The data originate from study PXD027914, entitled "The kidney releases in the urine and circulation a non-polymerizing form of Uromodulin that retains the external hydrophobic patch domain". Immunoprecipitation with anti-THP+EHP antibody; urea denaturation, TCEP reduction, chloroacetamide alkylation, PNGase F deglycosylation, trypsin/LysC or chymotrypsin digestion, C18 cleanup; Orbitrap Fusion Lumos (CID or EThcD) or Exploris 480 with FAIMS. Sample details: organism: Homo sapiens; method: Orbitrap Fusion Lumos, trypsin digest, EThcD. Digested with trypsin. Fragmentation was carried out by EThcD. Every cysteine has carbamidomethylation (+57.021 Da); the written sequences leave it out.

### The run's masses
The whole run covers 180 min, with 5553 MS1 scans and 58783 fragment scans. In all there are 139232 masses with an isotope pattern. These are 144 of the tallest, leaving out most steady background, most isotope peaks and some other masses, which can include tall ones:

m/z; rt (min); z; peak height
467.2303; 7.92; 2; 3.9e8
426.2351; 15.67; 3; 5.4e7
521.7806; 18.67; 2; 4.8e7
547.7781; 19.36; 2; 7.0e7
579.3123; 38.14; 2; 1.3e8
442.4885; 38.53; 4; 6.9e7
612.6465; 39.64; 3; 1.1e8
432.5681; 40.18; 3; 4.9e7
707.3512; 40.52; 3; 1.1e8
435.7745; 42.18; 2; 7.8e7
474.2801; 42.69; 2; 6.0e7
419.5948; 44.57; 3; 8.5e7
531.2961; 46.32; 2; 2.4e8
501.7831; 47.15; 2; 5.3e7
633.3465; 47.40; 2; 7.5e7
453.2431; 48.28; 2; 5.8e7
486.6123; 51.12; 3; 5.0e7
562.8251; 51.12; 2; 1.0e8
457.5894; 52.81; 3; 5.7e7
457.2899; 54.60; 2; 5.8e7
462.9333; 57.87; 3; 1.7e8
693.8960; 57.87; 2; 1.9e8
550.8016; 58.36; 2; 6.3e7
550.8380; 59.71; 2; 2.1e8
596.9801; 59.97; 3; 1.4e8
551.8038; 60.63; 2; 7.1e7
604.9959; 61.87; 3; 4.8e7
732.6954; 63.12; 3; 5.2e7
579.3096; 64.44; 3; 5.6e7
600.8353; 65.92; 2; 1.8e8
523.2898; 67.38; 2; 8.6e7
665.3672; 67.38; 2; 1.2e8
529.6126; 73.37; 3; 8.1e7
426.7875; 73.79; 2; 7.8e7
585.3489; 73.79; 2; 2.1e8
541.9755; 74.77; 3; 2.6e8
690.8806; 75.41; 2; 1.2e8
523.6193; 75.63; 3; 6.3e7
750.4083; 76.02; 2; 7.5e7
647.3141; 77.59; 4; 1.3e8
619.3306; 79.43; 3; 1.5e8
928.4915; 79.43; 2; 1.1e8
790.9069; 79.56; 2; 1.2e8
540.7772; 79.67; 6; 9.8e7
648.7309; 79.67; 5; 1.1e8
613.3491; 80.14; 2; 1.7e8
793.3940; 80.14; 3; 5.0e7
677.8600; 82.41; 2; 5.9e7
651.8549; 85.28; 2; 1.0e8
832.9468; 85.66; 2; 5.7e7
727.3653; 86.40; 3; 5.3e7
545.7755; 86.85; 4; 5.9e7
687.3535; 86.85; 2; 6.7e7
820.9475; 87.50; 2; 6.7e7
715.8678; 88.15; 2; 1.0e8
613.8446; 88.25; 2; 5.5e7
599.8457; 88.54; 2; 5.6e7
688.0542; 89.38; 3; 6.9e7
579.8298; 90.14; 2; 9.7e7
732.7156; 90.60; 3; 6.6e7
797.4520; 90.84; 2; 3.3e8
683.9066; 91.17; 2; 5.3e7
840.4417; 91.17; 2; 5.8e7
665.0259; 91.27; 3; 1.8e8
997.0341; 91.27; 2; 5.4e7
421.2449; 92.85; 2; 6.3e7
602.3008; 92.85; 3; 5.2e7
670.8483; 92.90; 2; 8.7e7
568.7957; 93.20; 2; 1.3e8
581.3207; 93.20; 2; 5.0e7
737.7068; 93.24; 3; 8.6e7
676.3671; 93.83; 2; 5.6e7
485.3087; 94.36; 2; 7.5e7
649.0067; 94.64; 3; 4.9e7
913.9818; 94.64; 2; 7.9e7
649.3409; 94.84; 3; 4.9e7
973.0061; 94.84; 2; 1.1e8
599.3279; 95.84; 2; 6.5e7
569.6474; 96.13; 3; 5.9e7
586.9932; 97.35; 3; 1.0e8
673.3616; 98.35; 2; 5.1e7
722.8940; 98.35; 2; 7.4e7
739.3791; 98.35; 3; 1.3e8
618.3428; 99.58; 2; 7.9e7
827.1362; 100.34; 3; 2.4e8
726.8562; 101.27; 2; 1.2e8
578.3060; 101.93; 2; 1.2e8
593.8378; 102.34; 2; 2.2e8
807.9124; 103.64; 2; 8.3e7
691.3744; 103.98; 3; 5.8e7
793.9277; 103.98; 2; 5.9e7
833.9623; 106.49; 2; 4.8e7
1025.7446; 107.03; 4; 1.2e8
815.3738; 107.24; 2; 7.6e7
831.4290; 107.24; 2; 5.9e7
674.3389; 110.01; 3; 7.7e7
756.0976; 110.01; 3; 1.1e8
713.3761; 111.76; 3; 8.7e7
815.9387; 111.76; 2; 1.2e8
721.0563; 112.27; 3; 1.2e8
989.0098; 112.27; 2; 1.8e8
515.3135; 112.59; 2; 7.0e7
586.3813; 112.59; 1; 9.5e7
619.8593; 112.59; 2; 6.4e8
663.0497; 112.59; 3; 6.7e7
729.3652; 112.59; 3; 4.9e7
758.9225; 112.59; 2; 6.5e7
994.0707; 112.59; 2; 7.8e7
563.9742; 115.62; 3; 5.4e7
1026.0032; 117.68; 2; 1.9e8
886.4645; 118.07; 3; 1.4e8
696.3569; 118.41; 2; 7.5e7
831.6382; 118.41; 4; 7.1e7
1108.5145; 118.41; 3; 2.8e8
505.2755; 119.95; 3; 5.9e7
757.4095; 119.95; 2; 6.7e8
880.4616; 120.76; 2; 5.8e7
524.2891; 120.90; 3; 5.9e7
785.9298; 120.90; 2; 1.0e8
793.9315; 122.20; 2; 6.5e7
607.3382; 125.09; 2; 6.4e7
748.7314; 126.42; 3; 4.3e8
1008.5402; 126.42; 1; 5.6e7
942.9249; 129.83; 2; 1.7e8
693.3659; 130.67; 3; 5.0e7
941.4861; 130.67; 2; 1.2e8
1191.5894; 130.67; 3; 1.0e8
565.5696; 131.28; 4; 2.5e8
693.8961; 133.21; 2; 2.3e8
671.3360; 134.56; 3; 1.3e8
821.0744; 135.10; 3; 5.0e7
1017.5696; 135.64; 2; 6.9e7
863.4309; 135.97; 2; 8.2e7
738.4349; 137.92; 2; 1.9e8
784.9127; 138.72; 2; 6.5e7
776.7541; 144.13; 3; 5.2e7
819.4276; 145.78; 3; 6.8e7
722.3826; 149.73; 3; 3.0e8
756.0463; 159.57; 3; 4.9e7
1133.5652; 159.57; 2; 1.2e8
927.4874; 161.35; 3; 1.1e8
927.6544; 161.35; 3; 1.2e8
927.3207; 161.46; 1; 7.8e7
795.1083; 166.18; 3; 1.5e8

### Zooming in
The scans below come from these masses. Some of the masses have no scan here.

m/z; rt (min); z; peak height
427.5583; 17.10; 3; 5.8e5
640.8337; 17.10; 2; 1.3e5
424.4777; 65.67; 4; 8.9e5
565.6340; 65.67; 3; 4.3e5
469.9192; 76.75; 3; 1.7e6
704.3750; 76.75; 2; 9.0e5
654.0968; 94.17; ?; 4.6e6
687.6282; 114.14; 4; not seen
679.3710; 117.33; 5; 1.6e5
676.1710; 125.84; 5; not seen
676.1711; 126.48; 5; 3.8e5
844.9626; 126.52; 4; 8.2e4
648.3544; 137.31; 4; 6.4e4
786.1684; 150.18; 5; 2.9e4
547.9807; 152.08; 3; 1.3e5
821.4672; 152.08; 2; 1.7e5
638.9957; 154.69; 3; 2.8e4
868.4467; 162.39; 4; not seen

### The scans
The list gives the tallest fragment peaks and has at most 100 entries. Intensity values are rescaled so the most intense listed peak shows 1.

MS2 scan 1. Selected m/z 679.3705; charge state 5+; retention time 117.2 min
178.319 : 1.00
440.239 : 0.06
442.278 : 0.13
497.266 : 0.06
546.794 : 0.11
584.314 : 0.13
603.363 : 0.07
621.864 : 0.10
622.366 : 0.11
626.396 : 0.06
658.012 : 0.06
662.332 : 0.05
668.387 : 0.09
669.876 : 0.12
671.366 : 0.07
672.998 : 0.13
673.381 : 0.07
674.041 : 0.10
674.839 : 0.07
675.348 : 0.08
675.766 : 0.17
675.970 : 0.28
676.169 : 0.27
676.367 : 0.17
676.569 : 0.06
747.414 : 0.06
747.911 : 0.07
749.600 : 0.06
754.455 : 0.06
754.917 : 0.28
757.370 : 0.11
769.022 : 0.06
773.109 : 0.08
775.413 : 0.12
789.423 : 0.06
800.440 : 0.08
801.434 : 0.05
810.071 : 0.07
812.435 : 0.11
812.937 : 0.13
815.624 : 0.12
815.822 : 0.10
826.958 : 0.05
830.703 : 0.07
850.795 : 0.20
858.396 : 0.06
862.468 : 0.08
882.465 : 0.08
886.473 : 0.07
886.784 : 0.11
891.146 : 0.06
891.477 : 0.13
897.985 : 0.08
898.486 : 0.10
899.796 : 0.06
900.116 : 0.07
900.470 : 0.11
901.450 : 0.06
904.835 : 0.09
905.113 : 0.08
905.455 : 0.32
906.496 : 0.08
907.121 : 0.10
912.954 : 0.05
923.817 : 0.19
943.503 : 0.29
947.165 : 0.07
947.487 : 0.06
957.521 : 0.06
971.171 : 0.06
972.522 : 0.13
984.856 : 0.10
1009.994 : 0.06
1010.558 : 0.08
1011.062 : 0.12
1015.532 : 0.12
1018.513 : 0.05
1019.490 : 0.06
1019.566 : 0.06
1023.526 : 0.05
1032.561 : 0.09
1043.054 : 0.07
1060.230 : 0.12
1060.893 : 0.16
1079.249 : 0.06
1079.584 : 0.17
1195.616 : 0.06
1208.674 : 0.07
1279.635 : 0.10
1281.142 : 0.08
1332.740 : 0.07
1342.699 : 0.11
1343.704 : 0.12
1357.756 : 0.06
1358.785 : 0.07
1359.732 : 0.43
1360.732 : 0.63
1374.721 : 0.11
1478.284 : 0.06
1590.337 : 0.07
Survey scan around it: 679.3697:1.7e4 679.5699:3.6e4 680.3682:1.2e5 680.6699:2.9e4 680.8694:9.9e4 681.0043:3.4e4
Ion assignments: 826.958: y15++ | 754.917: z14++ | 862.468: z16++ +SQ | 897.985: z17++ +A | 1010.558: z19++ +KP | 674.041: z19+++ | 899.796: z25+++ | 947.165: z27+++ +AA | 984.856: z28+++ +L | 442.278: c5 | 626.396: c7 +LA | 754.455: c9 +AG | 1015.532: c11 +CT | 1374.721: c14 +M[Oxidation]VI | 800.440: c16++ +KP | 943.503: c19++ +ASQ | 1079.249: c32+++ | 675.766: prec-H2O^5 | 675.970: prec-NH3^5 | 676.169: prec-NH3^5 isotope | 676.367: prec-NH3^5 2nd isotope | 676.569: prec-NH3^5 3rd isotope | 898.486: z17++ isotope | 1011.062: z19++ isotope | 1079.584: c32+++ isotope
Plausible peptides: {"KAGPALAAGCTM[Oxidation]VIKPASQTPFSALALVELAHR": 0.90}

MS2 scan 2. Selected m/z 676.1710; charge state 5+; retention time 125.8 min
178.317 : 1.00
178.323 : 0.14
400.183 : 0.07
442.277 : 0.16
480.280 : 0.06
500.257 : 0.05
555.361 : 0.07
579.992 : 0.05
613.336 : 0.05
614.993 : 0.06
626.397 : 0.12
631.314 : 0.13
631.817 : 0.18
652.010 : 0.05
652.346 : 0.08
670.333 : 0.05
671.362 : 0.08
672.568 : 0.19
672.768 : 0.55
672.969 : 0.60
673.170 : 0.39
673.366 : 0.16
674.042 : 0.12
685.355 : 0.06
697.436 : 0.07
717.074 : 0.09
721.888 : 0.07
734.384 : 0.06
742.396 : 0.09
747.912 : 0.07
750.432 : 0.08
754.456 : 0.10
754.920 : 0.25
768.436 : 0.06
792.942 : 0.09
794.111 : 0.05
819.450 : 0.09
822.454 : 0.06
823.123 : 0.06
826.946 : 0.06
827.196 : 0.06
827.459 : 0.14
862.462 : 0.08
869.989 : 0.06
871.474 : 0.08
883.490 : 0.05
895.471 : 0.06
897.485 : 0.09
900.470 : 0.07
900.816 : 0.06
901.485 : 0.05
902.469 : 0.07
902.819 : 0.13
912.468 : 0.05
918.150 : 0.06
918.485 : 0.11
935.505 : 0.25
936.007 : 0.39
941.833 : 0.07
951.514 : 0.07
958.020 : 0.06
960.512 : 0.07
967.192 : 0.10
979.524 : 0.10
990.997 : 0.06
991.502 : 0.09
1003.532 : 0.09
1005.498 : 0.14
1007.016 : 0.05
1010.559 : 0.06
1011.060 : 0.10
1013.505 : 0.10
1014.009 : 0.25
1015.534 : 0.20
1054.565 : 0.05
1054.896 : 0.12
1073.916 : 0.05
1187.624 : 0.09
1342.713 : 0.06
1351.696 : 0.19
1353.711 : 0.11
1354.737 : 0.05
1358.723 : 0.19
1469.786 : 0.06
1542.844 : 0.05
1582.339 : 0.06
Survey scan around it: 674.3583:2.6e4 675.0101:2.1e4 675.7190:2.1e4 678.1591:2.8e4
Compared with scan 1, the neutral mass is about 16.00 Da lighter. Shared peaks include scan 1's c5, c7, c9, c11, z14++, z16++, z19++ and z19+++. Moved by the same mass, divided by the ion's charge: that scan's c14 to 1358.723, c19++ to 935.505, c32+++ to 1073.916, z27+++ to 941.833, z28+++ to 979.524.
Ion assignments: 717.074: y20+++ | 827.459: y23+++ +TMV | 480.280: z4 | 754.920: z14++ | 862.462: z16++ +SQ | 1010.559: z19++ +KPA | 674.042: z19+++ | 941.833: z27+++ | 979.524: z28+++ +L | 1054.565: z31+++ +GPA | 1469.786: b15 | 819.450: b17++ +PA | 652.010: b20+++ +SQT | 442.277: c5 | 555.361: c6 +L | 626.397: c7 +A | 697.436: c8 +A | 754.456: c9 +G | 1015.534: c11 +CT | 1358.723: c14 +MVI | 871.474: c18++ | 935.505: c19++ +Q | 1073.916: c32+++ | 897.485: y17-NH3++ | 918.485: b19-NH3++ | 672.568: prec-H2O^5 | 672.768: prec-NH3^5 | 652.346: b20+++ isotope | 672.969: prec-NH3^5 isotope | 673.170: prec-NH3^5 2nd isotope | 673.366: prec-NH3^5 3rd isotope | 936.007: c19++ isotope | 1011.060: z19++ isotope | 1054.896: z31+++ isotope
Plausible peptides: {"KAGPALAAGCTMVIKPASQTPFSALALVELAHR": 0.99}

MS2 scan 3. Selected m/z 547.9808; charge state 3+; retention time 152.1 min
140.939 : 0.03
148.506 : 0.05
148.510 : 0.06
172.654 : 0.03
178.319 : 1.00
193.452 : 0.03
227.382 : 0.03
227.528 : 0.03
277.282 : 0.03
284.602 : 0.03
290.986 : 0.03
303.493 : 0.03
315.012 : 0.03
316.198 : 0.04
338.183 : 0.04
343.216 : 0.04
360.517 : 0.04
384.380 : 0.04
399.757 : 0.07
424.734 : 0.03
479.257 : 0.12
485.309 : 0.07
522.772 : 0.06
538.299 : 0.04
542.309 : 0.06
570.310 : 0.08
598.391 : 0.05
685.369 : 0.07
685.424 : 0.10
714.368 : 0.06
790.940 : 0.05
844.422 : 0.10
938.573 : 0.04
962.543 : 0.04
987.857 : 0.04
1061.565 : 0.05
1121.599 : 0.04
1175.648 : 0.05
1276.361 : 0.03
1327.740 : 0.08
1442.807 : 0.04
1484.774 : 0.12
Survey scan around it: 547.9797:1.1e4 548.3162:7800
Ion assignments: 485.309: y5 | 598.391: y6 +L | 685.424: y7 +S | 343.216: y7++ | 399.757: y8++ +L | 938.573: z10 | 1327.740: z13 +M[Oxidation]LE | 844.422: b9 | 316.198: c4 | 1061.565: c11 | 542.309: prec-NH3+++
Plausible peptides: {"AGIGM[Oxidation]LEGVLSLIPGAK": 0.90}

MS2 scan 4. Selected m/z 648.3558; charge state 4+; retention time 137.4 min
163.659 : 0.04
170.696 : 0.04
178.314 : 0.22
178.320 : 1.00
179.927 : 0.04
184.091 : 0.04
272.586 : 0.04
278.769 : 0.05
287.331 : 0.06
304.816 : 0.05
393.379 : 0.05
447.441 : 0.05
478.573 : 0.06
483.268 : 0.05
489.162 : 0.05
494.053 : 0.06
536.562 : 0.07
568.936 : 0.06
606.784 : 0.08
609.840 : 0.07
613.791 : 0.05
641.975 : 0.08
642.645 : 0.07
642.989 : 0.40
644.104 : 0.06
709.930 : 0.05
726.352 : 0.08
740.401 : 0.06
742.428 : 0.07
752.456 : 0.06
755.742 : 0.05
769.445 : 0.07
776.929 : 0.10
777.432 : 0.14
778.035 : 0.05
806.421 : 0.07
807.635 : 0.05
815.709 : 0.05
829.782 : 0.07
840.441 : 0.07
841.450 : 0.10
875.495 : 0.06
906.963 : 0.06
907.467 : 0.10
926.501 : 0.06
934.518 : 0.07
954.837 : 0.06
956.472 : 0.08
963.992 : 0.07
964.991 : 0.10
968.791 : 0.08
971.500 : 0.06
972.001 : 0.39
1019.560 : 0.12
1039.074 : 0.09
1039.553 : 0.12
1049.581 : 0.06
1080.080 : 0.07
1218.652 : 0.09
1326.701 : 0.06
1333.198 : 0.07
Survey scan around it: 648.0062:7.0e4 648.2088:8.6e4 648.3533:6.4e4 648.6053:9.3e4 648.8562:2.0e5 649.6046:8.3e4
Ion assignments: 934.518: y18++ | 1019.560: y20++ +GL | 776.929: z15++ | 841.450: z16++ +E | 926.501: z18++ +AV | 1080.080: z21++ +HGL | 829.782: z24+++ +QSL | 740.401: c7 | 1039.553: c10 +AVE | 1039.074: c20++ | 777.432: z15++ isotope
Plausible peptides: {"SQSLHGLAVESPAASLELIRDALGR": 0.90}

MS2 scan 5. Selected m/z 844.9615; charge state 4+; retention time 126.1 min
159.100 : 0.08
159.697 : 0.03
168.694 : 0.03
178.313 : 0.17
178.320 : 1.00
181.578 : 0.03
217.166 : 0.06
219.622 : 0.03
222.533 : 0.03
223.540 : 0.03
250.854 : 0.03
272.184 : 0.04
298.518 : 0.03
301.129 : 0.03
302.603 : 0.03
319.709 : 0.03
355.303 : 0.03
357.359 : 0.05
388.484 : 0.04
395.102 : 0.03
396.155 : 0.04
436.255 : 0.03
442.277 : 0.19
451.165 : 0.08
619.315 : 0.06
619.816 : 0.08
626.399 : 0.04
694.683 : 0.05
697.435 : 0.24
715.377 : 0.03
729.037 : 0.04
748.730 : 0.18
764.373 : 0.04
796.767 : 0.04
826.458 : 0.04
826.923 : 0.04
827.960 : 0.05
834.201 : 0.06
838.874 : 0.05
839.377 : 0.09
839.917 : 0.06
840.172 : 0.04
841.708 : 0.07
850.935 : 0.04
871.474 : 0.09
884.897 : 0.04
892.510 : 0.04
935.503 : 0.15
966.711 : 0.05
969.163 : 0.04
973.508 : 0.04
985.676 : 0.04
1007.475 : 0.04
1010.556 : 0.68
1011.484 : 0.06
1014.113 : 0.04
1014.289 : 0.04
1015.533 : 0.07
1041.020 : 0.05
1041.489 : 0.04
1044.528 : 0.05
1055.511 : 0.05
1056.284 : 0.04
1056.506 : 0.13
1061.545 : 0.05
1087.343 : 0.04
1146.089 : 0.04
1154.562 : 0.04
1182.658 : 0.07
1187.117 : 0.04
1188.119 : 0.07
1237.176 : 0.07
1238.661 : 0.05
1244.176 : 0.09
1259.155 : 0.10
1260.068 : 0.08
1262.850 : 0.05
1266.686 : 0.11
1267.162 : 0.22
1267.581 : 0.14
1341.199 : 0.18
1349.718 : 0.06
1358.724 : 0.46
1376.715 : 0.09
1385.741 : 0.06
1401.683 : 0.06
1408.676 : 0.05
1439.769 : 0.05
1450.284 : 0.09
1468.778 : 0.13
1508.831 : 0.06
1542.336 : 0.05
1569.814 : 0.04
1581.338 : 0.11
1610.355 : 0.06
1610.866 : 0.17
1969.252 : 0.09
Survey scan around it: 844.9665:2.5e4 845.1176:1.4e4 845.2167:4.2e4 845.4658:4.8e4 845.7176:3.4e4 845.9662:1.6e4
The same neutral mass as scan 2, in a different charge state and at about the same time. Shared peaks include that scan's c5, c7, c8, c11, c14, c18++, c19++ and z19++.
Ion assignments: 159.100: z1 +R | 892.510: z8 | 1508.831: z14 | 1010.556: z19++ | 1341.199: z25++ | 1376.715: z26++ +A | 1468.778: z28++ +LA | 1581.338: z31++ +GPA | 217.166: c2 +KA | 442.277: c5 +GPA | 626.399: c7 +LA | 697.435: c8 +A | 1015.533: c11 +GCT | 1358.724: c14 +MVI | 827.960: c17++ +KPA | 871.474: c18++ +S | 935.503: c19++ +Q | 1187.117: c24++ | 1610.355: c32++ | 1610.866: c32++ isotope
Plausible peptides: {"KAGPALAAGCTMVIKPASQTPFSALALVELAHR": 0.90}

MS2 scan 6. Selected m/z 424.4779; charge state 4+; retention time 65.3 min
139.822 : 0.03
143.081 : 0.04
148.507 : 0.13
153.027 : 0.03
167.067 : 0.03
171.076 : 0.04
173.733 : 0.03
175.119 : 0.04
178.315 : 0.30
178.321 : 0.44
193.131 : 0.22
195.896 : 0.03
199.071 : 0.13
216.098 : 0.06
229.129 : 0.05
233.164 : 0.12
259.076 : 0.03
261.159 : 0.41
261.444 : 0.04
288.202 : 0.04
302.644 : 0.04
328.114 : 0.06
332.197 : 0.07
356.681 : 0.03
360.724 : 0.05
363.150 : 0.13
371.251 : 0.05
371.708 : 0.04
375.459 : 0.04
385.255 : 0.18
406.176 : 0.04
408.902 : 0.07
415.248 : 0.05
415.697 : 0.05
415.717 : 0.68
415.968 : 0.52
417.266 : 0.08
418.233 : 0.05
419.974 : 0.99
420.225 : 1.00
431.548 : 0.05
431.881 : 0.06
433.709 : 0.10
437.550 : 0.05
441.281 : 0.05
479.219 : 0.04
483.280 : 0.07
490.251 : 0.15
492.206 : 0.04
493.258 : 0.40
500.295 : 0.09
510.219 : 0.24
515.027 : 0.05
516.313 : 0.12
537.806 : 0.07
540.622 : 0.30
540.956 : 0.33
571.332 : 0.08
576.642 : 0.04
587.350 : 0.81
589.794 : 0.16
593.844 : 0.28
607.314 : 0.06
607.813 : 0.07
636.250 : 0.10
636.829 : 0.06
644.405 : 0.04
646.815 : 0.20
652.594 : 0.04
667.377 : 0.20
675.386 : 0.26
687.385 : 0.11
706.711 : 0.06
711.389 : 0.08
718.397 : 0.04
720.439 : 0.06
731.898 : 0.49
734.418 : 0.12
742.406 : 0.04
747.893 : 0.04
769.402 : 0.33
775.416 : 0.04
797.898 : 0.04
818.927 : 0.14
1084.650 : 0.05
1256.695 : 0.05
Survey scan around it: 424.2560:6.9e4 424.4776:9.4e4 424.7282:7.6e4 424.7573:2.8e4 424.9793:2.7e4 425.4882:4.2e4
Ion assignments: 175.119: y1 +R | 288.202: y2 +L | 385.255: y3 +P | 193.131: y3++ | 537.806: y9++ | 675.386: y11++ +FK | 483.280: z4 | 711.389: z6 +DI | 593.844: z10++ | 667.377: z11++ +F | 731.898: z12++ +E | 775.416: z13++ +S | 437.550: b11+++ | 363.150: c3 +ESE | 510.219: c4 +F | 493.258: c8++ | 607.314: c10++ +DI | 769.402: c13++ +NPL | 199.071: b2-H2O | 328.114: b3-H2O | 589.794: b10-H2O++ | 646.815: b11-H2O++ | 419.974: prec-H2O++++ | 420.225: prec-H2O++++ isotope | 607.813: c10++ isotope
Plausible peptides: {"ESEFKPLHDINPLR": 0.99}

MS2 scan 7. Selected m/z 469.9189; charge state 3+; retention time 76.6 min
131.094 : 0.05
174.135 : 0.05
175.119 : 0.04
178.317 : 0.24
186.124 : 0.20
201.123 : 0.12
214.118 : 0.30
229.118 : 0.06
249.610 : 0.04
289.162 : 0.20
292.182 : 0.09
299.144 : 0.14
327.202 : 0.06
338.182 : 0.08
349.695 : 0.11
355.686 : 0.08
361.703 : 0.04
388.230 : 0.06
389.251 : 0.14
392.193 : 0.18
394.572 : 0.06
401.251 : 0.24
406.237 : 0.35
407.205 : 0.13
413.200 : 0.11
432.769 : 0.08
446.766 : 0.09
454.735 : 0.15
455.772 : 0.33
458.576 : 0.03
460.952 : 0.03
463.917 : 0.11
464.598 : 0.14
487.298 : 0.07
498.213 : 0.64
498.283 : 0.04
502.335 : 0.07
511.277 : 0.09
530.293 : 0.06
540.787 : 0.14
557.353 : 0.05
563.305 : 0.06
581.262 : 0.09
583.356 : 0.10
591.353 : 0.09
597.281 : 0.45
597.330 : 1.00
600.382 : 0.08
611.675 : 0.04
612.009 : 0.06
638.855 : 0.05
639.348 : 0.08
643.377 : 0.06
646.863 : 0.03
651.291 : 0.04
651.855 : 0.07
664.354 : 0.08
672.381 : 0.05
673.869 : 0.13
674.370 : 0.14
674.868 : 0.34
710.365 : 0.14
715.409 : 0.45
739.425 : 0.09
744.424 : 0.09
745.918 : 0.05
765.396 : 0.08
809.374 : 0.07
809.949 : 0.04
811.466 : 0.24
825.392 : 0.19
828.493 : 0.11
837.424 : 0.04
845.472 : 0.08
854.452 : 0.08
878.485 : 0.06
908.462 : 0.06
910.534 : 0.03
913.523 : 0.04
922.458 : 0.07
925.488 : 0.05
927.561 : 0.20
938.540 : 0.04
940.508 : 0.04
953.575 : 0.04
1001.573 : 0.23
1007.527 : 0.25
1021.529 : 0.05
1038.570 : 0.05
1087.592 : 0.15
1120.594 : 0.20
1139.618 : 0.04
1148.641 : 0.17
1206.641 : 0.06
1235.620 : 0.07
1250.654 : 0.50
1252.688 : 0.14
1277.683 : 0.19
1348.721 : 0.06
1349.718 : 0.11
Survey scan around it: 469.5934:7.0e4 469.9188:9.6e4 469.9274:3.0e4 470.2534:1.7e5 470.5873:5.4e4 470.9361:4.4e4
Ion assignments: 175.119: y1 +R | 338.182: y2 +Y | 498.213: y3 +C | 249.610: y3++ | 597.281: y4 +V | 299.144: y4++ | 710.365: y5 +L | 355.686: y5++ | 825.392: y6 +D | 413.200: y6++ | 581.262: z4 | 809.374: z6 +DL | 922.458: z7 +I | 1021.529: z8 +V | 1120.594: z9 +V | 1235.620: z10 +D | 583.356: b5 | 292.182: b5++ | 349.695: b6++ +D | 811.466: b7 +L | 406.237: b7++ | 910.534: b8 +V | 455.772: b8++ | 174.135: c1 +R | 289.162: c2 +D | 388.230: c3 +V | 487.298: c4 +V | 600.382: c5 +I | 715.409: c6 +D | 828.493: c7 +L | 927.561: c8 +V | 1087.592: c9 +C | 1250.654: c10 +Y | 446.766: b8-H2O++ | 463.917: prec-H2O+++ | 201.123: ID-CO internal | 229.118: ID internal
Plausible peptides: {"RDVVIDLVCYR": 0.99}

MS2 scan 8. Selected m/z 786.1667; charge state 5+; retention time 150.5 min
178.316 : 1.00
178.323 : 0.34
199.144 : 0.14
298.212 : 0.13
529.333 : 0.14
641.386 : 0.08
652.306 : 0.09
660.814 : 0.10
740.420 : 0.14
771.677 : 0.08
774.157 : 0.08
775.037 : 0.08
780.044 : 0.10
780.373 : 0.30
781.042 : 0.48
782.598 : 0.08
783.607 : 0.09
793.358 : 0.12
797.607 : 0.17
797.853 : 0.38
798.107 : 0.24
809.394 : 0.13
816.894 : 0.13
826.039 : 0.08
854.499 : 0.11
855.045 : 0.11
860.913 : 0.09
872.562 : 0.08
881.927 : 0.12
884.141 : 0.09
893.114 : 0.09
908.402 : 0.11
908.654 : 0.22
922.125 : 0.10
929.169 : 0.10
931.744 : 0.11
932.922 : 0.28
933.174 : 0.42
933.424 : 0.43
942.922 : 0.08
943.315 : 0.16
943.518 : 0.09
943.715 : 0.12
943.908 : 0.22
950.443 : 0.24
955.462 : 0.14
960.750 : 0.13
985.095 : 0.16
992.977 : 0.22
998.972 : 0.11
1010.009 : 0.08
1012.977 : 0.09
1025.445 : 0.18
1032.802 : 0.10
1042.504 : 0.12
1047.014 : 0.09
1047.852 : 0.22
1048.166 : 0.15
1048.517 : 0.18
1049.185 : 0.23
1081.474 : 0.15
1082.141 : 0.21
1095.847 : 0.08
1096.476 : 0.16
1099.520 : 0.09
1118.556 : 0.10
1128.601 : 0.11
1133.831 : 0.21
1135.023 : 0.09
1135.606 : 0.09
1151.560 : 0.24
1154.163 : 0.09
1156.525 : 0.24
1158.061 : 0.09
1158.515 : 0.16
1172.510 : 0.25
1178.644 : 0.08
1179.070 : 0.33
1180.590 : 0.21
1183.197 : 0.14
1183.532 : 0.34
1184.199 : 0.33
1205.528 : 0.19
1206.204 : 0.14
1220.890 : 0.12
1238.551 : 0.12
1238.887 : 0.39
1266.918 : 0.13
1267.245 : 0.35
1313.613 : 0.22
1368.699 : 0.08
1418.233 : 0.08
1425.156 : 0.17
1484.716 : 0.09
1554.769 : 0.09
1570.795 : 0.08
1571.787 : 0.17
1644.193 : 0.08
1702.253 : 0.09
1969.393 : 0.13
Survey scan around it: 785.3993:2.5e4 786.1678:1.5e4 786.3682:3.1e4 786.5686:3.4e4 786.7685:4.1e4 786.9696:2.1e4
Ion assignments: 816.894: y13++ | 985.095: y25+++ | 641.386: z5 | 652.306: z10++ | 931.744: z23+++ | 960.750: z24+++ +S | 1025.445: z26+++ +HG | 1133.831: z29+++ +LDP | 199.144: b2 +VV | 298.212: b3 +V | 740.420: b7 | 1183.532: b22++ | 529.333: c5 | 854.499: c8 +LDP | 1135.606: c11 +HGS | 809.394: c15++ | 992.977: c18++ +FGY | 1156.525: c21++ +DPD | 1425.156: c26++ | 950.443: c26+++ | 1096.476: c29+++ +CYD | 1183.197: c31+++ +LF | 1220.890: c32+++ +L | 1081.474: y18-H2O++
Plausible peptides: {"VVVVDLDPHGSMTSYFGYDPDALEHSCYDLFLHK": 0.99}

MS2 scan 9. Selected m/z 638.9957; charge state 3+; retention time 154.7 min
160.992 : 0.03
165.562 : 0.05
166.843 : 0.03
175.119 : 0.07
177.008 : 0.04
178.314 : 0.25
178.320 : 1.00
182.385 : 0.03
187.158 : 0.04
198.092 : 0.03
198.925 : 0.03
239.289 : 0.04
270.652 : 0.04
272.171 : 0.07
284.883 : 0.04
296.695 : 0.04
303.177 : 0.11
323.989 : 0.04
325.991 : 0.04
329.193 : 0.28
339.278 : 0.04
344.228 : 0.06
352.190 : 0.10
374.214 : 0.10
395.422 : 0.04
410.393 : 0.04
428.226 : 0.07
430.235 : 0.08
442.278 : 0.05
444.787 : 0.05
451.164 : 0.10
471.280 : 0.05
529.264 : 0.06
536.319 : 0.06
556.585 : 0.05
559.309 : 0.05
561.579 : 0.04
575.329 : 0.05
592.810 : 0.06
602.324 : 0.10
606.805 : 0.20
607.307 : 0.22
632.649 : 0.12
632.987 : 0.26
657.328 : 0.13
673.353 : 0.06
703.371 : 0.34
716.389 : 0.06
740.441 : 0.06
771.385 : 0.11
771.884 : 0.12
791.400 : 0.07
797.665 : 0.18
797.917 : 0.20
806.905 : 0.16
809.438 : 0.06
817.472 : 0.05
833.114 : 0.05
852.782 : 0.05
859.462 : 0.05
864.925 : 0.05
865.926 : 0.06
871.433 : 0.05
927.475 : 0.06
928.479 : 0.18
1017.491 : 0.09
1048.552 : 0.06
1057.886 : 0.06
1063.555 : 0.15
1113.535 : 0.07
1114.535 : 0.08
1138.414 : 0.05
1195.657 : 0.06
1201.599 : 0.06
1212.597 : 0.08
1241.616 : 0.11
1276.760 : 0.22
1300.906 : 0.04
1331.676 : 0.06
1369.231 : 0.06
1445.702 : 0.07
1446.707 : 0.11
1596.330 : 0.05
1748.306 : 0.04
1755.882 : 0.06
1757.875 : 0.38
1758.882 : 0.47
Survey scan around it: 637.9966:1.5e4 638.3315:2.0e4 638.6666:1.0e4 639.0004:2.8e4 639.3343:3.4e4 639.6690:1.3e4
Ion assignments: 175.119: y1 +R | 303.177: y2 +Q | 374.214: y3 +A | 602.324: y5 +DL | 703.371: y6 +T | 352.190: y6++ | 859.462: y8 +GV | 430.235: y8++ | 471.280: z4 | 927.475: b7 | 1113.535: b9 +EG | 1212.597: b10 +V | 344.228: c3 +LVN | 716.389: c5 +WW | 1445.702: c12 | 1757.875: c15 +LAQ | 1201.599: z11+H | 632.987: prec-H2O+++ | 1114.535: b9 isotope | 1446.707: c12 isotope | 1758.882: c15 isotope
Plausible peptides: {"LVNWWDLEGVTDLAQR": 0.99}

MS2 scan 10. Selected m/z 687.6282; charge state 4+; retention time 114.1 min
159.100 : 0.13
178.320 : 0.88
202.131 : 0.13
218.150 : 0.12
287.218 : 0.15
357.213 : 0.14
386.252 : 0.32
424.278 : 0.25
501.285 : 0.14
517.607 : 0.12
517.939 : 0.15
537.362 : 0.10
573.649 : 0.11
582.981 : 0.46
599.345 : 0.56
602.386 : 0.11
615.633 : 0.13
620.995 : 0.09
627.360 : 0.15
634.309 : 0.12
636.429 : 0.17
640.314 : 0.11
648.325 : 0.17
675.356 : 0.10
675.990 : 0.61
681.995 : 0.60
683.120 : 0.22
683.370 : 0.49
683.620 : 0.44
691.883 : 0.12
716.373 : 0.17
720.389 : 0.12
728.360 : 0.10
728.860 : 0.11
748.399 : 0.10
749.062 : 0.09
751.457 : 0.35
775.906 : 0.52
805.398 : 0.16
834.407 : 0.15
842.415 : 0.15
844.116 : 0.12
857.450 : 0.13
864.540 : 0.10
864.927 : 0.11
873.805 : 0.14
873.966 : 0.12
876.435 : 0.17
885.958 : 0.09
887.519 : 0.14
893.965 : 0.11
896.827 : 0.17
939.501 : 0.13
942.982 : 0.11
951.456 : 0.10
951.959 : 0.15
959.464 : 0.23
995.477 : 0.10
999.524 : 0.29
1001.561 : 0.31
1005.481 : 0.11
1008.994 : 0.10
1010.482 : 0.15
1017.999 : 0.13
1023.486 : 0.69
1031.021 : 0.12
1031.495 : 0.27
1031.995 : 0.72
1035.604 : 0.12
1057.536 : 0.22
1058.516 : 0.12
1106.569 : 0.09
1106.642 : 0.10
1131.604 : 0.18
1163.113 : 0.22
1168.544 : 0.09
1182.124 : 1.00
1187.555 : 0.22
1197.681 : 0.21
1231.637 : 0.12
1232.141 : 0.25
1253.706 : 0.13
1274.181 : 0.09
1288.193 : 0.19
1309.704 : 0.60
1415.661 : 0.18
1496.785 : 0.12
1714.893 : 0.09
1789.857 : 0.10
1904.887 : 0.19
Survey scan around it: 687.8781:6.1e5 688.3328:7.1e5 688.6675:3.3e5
Ion assignments: 218.150: y2 +AK | 602.386: y6 | 887.519: y9 +GEV | 1001.561: y10 +N | 501.285: y10++ | 1197.681: y12 +PV | 599.345: y12++ | 691.883: y14++ +GQ | 893.965: y18++ | 202.131: z2 +AK | 386.252: z4 +AI | 748.399: z15++ | 857.450: z17++ +AF | 885.958: z18++ +G | 942.982: z19++ +N | 999.524: z20++ +L | 1106.569: z22++ +VD | 1163.113: z23++ +L | 1231.637: z24++ +H | 1288.193: z25++ +L | 683.370: b12++ | 775.906: b14++ +GQ | 517.607: b14+++ | 873.966: b16++ +PV | 582.981: b16+++ | 620.995: b17+++ +N | 749.062: b21+++ | 844.116: b24+++ +TAI | 287.218: c2 +RL | 424.278: c3 +H | 537.362: c4 +L | 636.429: c5 +V | 751.457: c6 +D | 864.540: c7 +L | 1035.604: c9 +NG | 1106.642: c10 +A | 1253.706: c11 +F | 627.360: c11++ | 720.389: c13++ +EG | 939.501: c17++ | 1131.604: c21++ | 1182.124: c22++ +T | 1274.181: c24++ +AI | 1496.785: z15+H | 1714.893: z17+H | 683.120: prec-H2O++++ | 357.213: TAIA internal | 517.939: b14+++ isotope | 1232.141: z24++ isotope
Plausible peptides: {"RLHLVDLNGAFEGQPVNGEVVTAIAK": 0.99}

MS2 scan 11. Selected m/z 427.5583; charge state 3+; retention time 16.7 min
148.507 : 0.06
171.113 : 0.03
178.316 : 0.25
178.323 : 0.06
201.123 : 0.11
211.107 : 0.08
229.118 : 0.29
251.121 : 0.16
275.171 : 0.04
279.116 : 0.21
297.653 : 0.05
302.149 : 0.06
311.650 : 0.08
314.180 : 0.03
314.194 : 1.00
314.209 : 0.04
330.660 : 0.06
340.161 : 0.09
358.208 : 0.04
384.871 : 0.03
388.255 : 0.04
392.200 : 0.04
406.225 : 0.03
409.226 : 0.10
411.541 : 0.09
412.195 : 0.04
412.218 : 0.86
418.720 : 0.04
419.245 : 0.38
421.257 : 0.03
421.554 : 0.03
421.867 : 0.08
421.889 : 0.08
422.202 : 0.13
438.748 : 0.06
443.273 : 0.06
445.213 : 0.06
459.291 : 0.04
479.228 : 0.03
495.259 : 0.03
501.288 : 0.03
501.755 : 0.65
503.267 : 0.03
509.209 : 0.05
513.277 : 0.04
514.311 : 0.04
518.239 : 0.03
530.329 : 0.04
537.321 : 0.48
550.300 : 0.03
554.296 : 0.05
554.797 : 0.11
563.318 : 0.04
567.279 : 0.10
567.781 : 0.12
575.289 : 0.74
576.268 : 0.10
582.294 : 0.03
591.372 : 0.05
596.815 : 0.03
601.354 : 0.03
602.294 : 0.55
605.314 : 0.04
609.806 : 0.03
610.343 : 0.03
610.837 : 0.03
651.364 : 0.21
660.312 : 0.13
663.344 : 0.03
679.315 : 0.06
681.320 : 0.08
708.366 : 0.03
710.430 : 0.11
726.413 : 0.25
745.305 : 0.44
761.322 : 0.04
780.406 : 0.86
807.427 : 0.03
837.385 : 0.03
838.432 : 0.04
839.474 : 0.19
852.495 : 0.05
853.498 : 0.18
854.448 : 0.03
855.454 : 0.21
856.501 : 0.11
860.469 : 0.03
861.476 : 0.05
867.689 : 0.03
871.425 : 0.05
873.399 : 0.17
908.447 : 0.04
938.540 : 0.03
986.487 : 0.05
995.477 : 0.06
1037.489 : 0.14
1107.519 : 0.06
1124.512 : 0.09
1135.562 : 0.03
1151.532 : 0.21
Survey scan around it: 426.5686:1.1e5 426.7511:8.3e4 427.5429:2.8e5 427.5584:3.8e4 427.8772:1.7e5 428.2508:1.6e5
Ion assignments: 438.748: y8++ | 503.267: y9++ +E | 384.871: y10+++ +F | 605.314: y11++ +G | 601.354: z5 | 860.469: z8 +GTT | 495.259: z9++ +E | 567.781: b11++ | 422.202: c4 | 479.228: c5 +G | 681.320: c7 +TT | 908.447: c9 +NI | 995.477: c10 +S | 861.476: z8+H | 421.554: prec-H2O+++
Plausible peptides: {"AGFEGTTNISRK": 0.90}

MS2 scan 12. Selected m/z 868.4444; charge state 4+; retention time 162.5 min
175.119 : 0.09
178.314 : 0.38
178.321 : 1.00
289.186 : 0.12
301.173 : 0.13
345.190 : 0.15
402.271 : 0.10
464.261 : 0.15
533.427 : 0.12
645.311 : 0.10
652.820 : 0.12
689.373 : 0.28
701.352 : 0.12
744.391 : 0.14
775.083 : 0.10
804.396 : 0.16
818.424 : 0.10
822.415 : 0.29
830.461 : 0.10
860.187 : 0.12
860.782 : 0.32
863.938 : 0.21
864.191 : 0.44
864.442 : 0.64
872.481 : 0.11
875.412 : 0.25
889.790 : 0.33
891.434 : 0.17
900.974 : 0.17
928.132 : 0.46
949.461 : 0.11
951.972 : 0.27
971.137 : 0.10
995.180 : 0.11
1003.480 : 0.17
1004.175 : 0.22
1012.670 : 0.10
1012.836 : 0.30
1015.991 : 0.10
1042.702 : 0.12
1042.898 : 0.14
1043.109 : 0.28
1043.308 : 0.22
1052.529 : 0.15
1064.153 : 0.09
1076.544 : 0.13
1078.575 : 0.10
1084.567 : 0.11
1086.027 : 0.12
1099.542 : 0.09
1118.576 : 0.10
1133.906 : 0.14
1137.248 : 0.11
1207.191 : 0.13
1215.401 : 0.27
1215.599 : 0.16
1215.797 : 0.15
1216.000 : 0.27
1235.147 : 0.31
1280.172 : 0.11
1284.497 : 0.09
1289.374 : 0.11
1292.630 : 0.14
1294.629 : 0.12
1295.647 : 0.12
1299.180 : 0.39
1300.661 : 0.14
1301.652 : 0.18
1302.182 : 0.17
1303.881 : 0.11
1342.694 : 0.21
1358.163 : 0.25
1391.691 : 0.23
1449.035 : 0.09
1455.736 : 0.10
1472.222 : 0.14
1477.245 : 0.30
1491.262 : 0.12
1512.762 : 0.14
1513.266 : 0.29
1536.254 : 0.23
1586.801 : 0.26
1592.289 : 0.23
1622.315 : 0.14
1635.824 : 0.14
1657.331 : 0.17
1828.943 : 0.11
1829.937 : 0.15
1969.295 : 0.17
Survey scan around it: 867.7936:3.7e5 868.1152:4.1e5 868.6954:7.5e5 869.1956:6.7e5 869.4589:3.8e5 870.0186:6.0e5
Ion assignments: 175.119: y1 +R | 464.261: y4 +FAA | 689.373: y7 +PGA | 345.190: y7++ | 804.396: y8 +D | 891.434: y9 +S | 652.820: y12++ +REQ | 951.972: y18++ | 1015.991: y19++ +Q | 1635.824: y31++ | 301.173: z3 +AAR | 875.412: z9 | 1003.480: z10 +Q | 701.352: z13++ +LRE | 822.415: z15++ +EI | 1592.289: z30++ | 1391.691: b26++ | 289.186: c3 +LSA | 402.271: c4 +L | 872.481: c8 | 1828.943: c18 | 1235.147: c23++ | 1299.180: c24++ +Q | 1342.694: c25++ +S | 1477.245: c28++ +DPG | 1512.762: c29++ +A | 1657.331: c32++ +FAA | 863.938: prec-H2O++++ | 864.191: prec-NH3++++ | 864.442: prec-NH3++++ isotope | 1513.266: c29++ isotope | 1829.937: c18 isotope
Plausible peptides: {"LSALQDINSAQSLVQGADEILREQSDPGAFAAR": 0.99}

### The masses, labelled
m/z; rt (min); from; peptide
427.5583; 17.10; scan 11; AGFEGTTNISRK
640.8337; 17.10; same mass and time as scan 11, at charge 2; AGFEGTTNISRK
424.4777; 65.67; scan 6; ESEFKPLHDINPLR
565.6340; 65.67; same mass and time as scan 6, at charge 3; ESEFKPLHDINPLR
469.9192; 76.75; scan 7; RDVVIDLVCYR
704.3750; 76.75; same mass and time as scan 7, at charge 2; RDVVIDLVCYR
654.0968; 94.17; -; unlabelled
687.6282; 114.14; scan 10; RLHLVDLNGAFEGQPVNGEVVTAIAK
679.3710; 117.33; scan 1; KAGPALAAGCTM[Oxidation]VIKPASQTPFSALALVELAHR
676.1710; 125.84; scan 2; KAGPALAAGCTMVIKPASQTPFSALALVELAHR
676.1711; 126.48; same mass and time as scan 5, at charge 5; KAGPALAAGCTMVIKPASQTPFSALALVELAHR
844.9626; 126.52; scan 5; KAGPALAAGCTMVIKPASQTPFSALALVELAHR
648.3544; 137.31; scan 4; SQSLHGLAVESPAASLELIRDALGR
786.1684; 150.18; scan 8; VVVVDLDPHGSMTSYFGYDPDALEHSCYDLFLHK
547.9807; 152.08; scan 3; AGIGM[Oxidation]LEGVLSLIPGAK
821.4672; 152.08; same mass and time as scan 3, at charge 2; AGIGM[Oxidation]LEGVLSLIPGAK
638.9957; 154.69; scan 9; LVNWWDLEGVTDLAQR
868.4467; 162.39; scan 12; LSALQDINSAQSLVQGADEILREQSDPGAFAAR